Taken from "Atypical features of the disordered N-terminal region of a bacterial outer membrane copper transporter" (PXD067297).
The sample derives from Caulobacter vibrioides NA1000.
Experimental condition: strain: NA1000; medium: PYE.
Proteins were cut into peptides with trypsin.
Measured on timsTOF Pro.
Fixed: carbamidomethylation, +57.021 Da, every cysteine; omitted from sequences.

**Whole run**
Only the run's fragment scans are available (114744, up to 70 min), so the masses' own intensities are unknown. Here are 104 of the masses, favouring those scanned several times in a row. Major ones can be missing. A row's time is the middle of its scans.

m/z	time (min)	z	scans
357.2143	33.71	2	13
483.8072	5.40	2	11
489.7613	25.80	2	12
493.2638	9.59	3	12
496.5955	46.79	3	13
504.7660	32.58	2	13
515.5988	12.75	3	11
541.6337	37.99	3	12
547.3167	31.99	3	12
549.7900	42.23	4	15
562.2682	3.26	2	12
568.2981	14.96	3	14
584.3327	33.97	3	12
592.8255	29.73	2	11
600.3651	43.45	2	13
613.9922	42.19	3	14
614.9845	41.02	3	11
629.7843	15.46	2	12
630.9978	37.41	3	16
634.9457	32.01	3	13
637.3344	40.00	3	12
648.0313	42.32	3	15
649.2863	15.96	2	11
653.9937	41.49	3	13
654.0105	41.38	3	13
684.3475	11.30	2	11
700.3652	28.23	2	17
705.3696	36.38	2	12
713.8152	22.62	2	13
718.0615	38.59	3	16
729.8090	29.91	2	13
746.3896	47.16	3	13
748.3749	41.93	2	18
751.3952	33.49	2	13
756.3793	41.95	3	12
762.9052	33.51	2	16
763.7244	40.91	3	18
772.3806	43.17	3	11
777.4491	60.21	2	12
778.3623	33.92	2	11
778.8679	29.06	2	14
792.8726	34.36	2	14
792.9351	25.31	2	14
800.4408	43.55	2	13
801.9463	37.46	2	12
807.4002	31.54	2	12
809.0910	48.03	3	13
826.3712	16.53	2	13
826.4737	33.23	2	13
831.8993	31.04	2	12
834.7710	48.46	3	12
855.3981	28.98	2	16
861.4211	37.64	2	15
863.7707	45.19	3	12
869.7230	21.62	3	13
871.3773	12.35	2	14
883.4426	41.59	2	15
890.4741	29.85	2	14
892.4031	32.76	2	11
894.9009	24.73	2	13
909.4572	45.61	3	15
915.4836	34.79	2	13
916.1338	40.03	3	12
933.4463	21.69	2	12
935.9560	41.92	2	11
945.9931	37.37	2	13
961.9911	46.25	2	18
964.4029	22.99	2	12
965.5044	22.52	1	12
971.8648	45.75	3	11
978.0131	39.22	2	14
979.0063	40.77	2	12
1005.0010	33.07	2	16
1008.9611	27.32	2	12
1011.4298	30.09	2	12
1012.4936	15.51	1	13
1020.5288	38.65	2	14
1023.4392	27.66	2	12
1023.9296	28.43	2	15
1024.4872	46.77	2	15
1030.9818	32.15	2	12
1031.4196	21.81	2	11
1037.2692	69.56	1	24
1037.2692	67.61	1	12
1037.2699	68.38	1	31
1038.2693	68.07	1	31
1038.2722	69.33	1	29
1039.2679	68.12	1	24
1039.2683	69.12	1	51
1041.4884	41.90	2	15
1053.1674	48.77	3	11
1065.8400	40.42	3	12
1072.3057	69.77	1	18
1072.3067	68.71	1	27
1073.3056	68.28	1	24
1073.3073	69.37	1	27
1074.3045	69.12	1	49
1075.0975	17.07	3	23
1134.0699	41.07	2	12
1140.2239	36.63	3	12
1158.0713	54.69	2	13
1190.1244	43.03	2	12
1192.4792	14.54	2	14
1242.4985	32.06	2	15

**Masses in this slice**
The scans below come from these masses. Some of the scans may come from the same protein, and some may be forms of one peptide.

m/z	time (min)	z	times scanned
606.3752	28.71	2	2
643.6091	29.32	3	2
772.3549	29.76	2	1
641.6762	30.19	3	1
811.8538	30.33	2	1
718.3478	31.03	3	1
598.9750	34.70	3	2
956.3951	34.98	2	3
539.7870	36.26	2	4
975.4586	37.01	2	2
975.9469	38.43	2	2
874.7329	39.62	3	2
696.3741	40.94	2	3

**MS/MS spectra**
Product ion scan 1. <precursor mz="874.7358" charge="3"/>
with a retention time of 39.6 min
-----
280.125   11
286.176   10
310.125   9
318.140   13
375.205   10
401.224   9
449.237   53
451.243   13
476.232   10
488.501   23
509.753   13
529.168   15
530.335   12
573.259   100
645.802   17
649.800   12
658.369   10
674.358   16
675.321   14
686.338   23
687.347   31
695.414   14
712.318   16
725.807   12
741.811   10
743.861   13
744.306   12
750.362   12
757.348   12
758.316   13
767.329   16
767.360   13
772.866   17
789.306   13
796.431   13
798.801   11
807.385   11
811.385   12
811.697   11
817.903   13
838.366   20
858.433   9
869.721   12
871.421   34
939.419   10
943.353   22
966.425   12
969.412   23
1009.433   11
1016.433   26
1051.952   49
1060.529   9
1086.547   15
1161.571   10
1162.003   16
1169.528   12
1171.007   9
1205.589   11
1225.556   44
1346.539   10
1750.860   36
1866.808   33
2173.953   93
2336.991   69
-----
Potential peptides:
* TALYAATEEMHDEAAFNALPEGDR, 90%
Fragment matches:
ion	m/z
y_5	573.259
y_6 +L	686.338
y_8 +NA	871.421
y_9++ +F	509.753
y_18++	1016.433
y_19++ +A	1051.952
y_20 +A	2173.953
y_21 +Y	2336.991
y_22++ +L	1225.556
b_3 +TAL	286.176
b_4 +Y	449.237
b_14++	767.329
b_7-H2O	674.358
b_14-H2O++	758.316

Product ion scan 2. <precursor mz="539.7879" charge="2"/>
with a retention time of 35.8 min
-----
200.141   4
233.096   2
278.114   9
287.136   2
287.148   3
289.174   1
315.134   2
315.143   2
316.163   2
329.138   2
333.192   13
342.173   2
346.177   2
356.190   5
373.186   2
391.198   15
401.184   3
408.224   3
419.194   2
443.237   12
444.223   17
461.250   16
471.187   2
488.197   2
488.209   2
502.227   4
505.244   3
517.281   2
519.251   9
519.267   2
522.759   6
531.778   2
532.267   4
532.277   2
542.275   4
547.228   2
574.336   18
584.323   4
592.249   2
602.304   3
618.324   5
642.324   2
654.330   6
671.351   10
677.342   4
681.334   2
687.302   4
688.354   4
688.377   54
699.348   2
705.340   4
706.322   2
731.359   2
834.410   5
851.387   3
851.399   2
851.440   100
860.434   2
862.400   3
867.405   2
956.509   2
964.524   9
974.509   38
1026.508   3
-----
Potential peptides:
* NLYNIQWK, 99%
Fragment matches:
ion	m/z
y_2 +WK	333.192
y_3 +Q	461.250
y_4 +I	574.336
y_5 +N	688.377
y_6 +Y	851.440
y_7 +L	964.524
b_3 +NLY	391.198
b_4 +N	505.244
b_5 +I	618.324
y_2-NH3	316.163
y_3-H2O	443.237
y_3-NH3	444.223
y_5-NH3	671.351
y_6-NH3	834.410
b_3-H2O	373.186
b_4-NH3	488.209
a_2	200.141
internal YN	278.114
internal QW-CO	287.148
internal QW	315.143
internal NIQ	356.190
internal NIQW	542.275

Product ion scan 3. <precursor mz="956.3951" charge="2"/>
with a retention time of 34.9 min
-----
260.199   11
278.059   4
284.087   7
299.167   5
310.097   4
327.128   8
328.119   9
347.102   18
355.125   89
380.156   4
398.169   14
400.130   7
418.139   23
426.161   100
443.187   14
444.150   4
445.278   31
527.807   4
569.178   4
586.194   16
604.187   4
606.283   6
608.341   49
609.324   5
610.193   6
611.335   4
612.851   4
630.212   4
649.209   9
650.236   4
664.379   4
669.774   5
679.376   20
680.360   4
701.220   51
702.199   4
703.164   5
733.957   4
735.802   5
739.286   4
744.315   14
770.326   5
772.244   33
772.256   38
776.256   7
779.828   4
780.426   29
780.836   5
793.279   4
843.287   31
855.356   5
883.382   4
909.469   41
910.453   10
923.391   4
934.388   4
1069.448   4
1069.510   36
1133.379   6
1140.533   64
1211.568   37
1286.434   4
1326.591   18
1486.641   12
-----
Potential peptides:
* [Gln->pyro-Glu]-QGDAACDAACETAYNALK, 99%
Fragment matches:
ion	m/z
y_2 +LK	260.199
y_4 +NA	445.278
y_5 +Y	608.341
y_6 +A	679.376
y_7 +T	780.426
y_8 +E	909.469
y_9 +C	1069.510
y_10 +A	1140.533
y_11 +A	1211.568
y_11++	606.283
y_12 +D	1326.591
y_13 +C	1486.641
b_3 +[Gln->pyro-Glu]-QGD	284.087
b_4 +A	355.125
b_5 +A	426.161
b_6 +C	586.194
b_7 +D	701.220
b_8 +A	772.256
b_9 +A	843.287
y_14-H2O++	770.326
b_13-H2O	1286.434
a_4	327.128
a_5	398.169
internal ACD	347.102
internal DAAC	418.139

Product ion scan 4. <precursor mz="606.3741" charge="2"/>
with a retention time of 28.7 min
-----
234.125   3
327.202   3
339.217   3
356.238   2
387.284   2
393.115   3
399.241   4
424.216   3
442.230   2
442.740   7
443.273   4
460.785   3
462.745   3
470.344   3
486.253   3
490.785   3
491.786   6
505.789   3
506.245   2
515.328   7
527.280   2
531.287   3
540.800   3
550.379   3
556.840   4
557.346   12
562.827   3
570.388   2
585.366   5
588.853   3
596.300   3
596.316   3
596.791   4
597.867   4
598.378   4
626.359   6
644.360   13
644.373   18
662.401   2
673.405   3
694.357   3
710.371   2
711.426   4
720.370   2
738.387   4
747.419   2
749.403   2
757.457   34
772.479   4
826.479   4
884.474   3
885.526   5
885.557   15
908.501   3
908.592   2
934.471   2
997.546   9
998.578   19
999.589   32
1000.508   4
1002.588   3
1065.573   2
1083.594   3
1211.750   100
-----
Potential peptides:
* VLNKIEQIVR, 99%
Fragment matches:
ion	m/z
y_4	515.328
y_5 +E	644.373
y_6 +I	757.457
y_7 +K	885.557
y_7++	443.273
y_8 +N	999.589
y_9++ +L	556.840
b_3 +VLN	327.202
y_5-H2O	626.359
y_8-NH3++	491.786
b_5-H2O	550.379
b_8-H2O++	460.785
p-NH3++	597.867
p	1211.750

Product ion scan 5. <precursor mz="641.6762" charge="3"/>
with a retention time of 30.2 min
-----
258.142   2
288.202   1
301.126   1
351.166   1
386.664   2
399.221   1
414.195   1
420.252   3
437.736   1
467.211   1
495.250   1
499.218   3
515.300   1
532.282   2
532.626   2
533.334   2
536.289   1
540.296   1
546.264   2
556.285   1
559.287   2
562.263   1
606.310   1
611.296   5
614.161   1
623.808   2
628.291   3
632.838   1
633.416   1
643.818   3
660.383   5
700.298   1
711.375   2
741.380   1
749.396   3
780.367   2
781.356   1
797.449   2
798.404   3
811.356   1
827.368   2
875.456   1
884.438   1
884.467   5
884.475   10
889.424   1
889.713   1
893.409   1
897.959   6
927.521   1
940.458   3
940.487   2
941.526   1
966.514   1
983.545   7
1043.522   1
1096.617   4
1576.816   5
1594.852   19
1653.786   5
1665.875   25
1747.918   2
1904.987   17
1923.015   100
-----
Potential peptides:
* KEAPSDAQIVSHQLMLR, 99%
Fragment matches:
ion	m/z
y_2 +LR	288.202
y_5 +QLM	660.383
y_6 +H	797.449
y_6++	399.221
y_7 +S	884.475
y_8 +V	983.545
y_9 +I	1096.617
y_13++	749.396
y_14 +P	1594.852
y_14+++	532.282
y_15 +A	1665.875
y_16++ +E	897.959
b_2 +KE	258.142
b_6	628.291
b_8++ +AQ	414.195
b_9 +I	940.487
y_4-NH3	515.300
y_8-NH3	966.514
y_9-NH3++	540.296
y_14-H2O	1576.816
b_5-H2O	495.250
b_12-NH3++	623.808
p	1923.015

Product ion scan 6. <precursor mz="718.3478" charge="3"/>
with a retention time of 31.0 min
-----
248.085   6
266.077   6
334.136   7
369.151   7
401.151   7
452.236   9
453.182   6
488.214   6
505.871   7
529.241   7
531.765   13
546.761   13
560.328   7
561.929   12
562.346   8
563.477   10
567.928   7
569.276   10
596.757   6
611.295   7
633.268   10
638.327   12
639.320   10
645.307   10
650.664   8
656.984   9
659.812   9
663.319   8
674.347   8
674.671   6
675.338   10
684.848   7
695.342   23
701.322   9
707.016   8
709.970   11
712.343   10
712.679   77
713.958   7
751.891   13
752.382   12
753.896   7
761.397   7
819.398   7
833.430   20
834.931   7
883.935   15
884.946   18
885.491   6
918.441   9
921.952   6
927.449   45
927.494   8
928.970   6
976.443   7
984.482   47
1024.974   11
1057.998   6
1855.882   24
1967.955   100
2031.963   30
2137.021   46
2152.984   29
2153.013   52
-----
Potential peptides:
* NANSTYLNGRPFGENLETR, 90%
Fragment matches:
ion	m/z
y_9++	531.765
y_11++ +GR	638.327
y_12++ +N	695.342
y_13++ +L	751.891
y_14++ +Y	833.430
y_15++ +T	883.935
y_16++ +S	927.449
y_17 +N	1967.955
y_17++	984.482
b_5	488.214
y_16-H2O++	918.441
b_4-H2O	369.151
b_6-H2O	633.268
b_12-NH3++	659.812
p-H2O+++	712.343
p-NH3+++	712.679

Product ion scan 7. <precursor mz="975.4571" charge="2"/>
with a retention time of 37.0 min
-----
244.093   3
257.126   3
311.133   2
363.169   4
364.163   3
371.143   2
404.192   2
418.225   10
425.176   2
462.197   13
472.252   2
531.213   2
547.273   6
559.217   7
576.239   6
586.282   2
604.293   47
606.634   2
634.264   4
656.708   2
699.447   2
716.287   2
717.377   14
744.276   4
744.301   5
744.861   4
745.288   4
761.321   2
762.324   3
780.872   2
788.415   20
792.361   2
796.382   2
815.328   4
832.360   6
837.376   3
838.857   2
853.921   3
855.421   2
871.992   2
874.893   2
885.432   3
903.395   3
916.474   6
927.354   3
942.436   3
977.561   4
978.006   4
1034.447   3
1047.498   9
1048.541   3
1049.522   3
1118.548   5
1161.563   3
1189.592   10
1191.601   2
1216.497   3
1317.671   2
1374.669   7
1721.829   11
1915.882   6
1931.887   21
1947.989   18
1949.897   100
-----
Potential peptides:
* DAGFANGQAAMQAIGEGDVK, 99%
Fragment matches:
ion	m/z
y_4	418.225
y_5 +E	547.273
y_6 +G	604.293
y_7 +I	717.377
y_8 +A	788.415
y_9 +Q	916.474
y_11 +AM	1118.548
y_12 +A	1189.592
y_14 +GQ	1374.669
y_15++ +N	744.861
y_17++ +FA	853.921
b_3 +DAG	244.093
b_5 +FA	462.197
b_6 +N	576.239
b_8 +GQ	761.321
b_9 +A	832.360
b_10 +A	903.395
b_11 +M	1034.447
y_6-H2O	586.282
b_6-NH3	559.217
b_8-NH3	744.301
b_9-NH3	815.328
b_13-NH3	1216.497
p	1949.897
internal GQA	257.126

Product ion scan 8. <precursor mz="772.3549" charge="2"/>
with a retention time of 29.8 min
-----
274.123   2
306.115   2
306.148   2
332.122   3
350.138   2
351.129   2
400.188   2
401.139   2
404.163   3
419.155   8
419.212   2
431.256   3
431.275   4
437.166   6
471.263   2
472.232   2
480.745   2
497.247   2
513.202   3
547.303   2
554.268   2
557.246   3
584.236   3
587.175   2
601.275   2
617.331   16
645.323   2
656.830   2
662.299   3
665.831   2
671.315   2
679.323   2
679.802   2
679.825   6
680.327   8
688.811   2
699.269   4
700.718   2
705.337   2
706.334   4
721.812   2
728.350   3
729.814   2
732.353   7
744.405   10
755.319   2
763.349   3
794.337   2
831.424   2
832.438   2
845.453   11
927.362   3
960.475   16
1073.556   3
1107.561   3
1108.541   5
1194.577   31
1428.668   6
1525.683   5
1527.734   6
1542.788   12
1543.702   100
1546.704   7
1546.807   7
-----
Potential peptides:
* DAYSFDLDADGARK, 99%
Fragment matches:
ion	m/z
y_4	431.275
y_6 +AD	617.331
y_7 +D	732.353
y_8 +L	845.453
y_9 +D	960.475
y_9++	480.745
y_10 +F	1107.561
y_10++	554.268
y_11 +S	1194.577
y_12++ +Y	679.323
y_13 +A	1428.668
b_3 +DAY	350.138
b_4 +S	437.166
b_5 +F	584.236
b_6 +D	699.269
b_8 +LD	927.362
y_9-NH3++	472.232
y_13-NH3++	706.334
b_3-H2O	332.122
b_4-H2O	419.155
b_7-H2O	794.337
p-H2O++	763.349
p	1543.702
internal YSFD	513.202

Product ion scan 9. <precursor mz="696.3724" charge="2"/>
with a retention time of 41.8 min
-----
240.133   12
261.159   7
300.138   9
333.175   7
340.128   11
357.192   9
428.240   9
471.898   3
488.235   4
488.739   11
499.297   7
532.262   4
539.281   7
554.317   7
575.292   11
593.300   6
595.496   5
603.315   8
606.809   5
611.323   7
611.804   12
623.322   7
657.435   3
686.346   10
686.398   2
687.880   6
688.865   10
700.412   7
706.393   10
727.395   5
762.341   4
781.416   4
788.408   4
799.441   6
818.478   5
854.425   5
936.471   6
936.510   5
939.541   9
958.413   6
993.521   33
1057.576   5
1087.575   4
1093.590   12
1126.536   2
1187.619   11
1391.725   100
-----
Potential peptides:
* GIEVGHIFSFGTK, 99%
Fragment matches:
ion	m/z
y_5	539.281
y_6 +F	686.346
y_7 +I	799.441
y_8 +H	936.510
y_9 +G	993.521
y_11++ +EV	611.323
b_6	593.300
b_7 +I	706.393
b_10 +FSF	1087.575
b_12++ +GT	623.322
y_7-H2O	781.416
y_9-NH3++	488.739
b_6-H2O	575.292

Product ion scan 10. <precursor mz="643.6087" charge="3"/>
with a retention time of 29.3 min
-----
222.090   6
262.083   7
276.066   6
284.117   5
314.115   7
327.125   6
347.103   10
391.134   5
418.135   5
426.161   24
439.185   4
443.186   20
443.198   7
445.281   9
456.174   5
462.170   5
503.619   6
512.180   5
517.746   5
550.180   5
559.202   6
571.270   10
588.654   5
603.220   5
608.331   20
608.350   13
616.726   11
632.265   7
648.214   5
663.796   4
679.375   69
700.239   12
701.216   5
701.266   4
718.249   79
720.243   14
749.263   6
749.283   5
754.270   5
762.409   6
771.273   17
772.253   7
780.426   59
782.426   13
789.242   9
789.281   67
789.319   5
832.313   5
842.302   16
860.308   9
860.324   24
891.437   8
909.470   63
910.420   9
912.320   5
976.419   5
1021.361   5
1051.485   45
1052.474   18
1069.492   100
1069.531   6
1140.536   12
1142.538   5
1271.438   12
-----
Relative to scan 3, the neutral mass is about 17.03 Da heavier. Shared peaks include scan 3's y_4, y_5, y_6, y_7, y_8, y_9 and y_10. Moved by the same mass: scan 3's b_5 to 443.186, b_6 to 603.220, b_7 to 718.249, b_8 to 789.281, b_9 to 860.324.
Potential peptides:
* QGDAACDAACETAYNALK, 99%
Fragment matches:
ion	m/z
y_4	445.281
y_5 +Y	608.331
y_6 +A	679.375
y_7 +T	780.426
y_8 +E	909.470
y_9 +C	1069.492
y_10 +A	1140.536
y_12++ +DA	663.796
b_5	443.186
b_6 +C	603.220
b_7 +D	718.249
b_8 +A	789.281
b_9 +A	860.324
y_7-H2O	762.409
y_9-H2O	1051.485
y_9-NH3	1052.474
b_5-NH3	426.161
b_7-H2O	700.239
b_7-NH3	701.216
b_8-H2O	771.273
b_8-NH3	772.253
b_9-H2O	842.302
internal CD	276.066
internal ACD	347.103

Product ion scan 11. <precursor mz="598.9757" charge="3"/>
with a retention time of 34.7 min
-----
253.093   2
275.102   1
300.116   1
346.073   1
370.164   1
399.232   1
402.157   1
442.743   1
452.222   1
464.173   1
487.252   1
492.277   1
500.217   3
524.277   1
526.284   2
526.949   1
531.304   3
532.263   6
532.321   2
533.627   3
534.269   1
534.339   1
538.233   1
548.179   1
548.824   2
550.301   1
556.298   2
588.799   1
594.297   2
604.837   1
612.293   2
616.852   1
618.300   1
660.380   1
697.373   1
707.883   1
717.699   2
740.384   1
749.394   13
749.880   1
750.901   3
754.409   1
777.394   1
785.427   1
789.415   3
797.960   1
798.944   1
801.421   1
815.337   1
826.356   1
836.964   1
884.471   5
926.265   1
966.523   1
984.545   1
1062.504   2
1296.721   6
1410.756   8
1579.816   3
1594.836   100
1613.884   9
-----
Compared with scan 5, the neutral mass is about 128.10 Da lighter. The peaks in common include scan 5's y_5, y_7, y_13++ and y_14.
Potential peptides:
* EAPSDAQIVSHQLMLR, 99%
Fragment matches:
ion	m/z
y_4	532.321
y_5 +Q	660.380
y_6++ +H	399.232
y_7 +S	884.471
y_7++	442.743
y_8++ +V	492.277
y_9++ +I	548.824
y_12 +DAQ	1410.756
y_13++ +S	749.394
y_14 +P	1594.836
y_8-NH3	966.523
y_12-NH3++	697.373
y_13-H2O++	740.384
y_14-NH3++	789.415
internal VSHQ	452.222

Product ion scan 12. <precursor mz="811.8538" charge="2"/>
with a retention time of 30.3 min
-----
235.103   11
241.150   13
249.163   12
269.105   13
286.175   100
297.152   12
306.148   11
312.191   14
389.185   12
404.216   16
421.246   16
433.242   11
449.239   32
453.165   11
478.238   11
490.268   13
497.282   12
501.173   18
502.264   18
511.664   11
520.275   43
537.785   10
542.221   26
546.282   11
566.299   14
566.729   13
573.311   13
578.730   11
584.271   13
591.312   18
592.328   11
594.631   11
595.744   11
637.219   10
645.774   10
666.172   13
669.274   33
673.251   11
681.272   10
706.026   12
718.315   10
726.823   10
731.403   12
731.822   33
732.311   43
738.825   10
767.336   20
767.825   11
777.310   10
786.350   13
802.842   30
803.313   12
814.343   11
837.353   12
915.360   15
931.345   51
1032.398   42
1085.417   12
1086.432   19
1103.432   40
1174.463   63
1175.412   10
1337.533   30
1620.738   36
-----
Compared with scan 1, this peptide measures about 999.49 Da lighter. Shared peaks include that scan's b_3, b_4 and b_14++. Moved by the same mass: that scan's y_20 to 1174.463 (y_11 here).
Potential peptides:
* TALYAATEEMHDEAA, 99%
Fragment matches:
ion	m/z
y_5	542.221
y_6 +M	673.251
y_8 +EE	931.345
y_9 +T	1032.398
y_10 +A	1103.432
y_11 +A	1174.463
y_12 +Y	1337.533
y_12++	669.274
b_3 +TAL	286.175
b_4 +Y	449.239
b_5 +A	520.275
b_6 +A	591.312
b_13++	731.822
b_14++ +A	767.336
y_10-H2O	1085.417
y_11-H2O++	578.730
b_5-H2O	502.264
b_6-H2O	573.311
a_4	421.246
p-H2O++	802.842
internal MH	269.105

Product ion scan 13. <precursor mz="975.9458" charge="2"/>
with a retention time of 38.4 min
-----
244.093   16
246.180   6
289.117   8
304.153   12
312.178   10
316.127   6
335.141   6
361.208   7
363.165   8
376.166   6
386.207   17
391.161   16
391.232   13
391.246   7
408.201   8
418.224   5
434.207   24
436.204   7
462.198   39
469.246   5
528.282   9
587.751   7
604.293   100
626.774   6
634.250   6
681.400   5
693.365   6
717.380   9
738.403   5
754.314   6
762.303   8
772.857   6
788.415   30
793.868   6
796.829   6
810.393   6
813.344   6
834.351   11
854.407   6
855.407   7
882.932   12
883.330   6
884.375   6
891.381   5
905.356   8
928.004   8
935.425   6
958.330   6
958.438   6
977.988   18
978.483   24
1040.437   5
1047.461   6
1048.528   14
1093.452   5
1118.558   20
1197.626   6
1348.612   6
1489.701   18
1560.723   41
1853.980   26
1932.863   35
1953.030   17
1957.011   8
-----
Compared with scan 7, the neutral mass is about 0.98 Da heavier. Recurring here: that scan's b_3, b_5, y_4, y_6, y_7, y_8 and y_11. Shifted by that mass, divided by the ion's charge: scan 7's b_8 to 762.303, y_17++ to 854.407.
Potential peptides:
* DAGFAN[Deamidated]GQAAMQAIGEGDVK, 95%
Fragment matches:
ion	m/z
y_2 +VK	246.180
y_3 +D	361.208
y_4 +G	418.224
y_6 +GE	604.293
y_7 +I	717.380
y_8 +A	788.415
y_11 +AMQ	1118.558
y_15	1489.701
y_16 +A	1560.723
y_17++ +F	854.407
b_3 +DAG	244.093
b_4 +F	391.161
b_5 +A	462.198
b_7 +N[Deamidated]G	634.250
b_8 +Q	762.303
a_4	363.165

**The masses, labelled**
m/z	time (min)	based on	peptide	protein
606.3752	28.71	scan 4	VLNKIEQIVR	proS
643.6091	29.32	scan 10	QGDAACDAACETAYNALK	proS
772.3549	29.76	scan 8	DAYSFDLDADGARK	proS
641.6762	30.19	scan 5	KEAPSDAQIVSHQLMLR	proS
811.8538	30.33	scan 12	TALYAATEEMHDEAA	proS
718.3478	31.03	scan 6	NANSTYLNGRPFGENLETR	Glucokinase (A0A0H3CAT2)
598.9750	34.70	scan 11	EAPSDAQIVSHQLMLR	proS
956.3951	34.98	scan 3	[Gln->pyro-Glu]-QGDAACDAACETAYNALK	proS
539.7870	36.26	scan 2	NLYNIQWK	proS
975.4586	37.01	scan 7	DAGFANGQAAMQAIGEGDVK	Glucokinase (A0A0H3CAT2)
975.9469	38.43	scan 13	DAGFAN[Deamidated]GQAAMQAIGEGDVK	Glucokinase (A0A0H3CAT2)
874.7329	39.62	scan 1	TALYAATEEMHDEAAFNALPEGDR	proS
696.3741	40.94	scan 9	GIEVGHIFSFGTK	proS

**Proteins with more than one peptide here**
- Scans 1, 2, 3, 4, 5, 8, 9, 10, 11 and 12: 9 peptides of Proline--tRNA ligase (proS, B8GWT1). These scans cover residues 12-28, 49-58, 131-138, 159-172, 252-275, 280-292 and 355-372 of its 443 residues.
- Scans 6, 7 and 13: 2 peptides of Glucokinase (CCNA_02549, A0A0H3CAT2). These scans cover residues 78-96 and 194-213 of its 296 residues.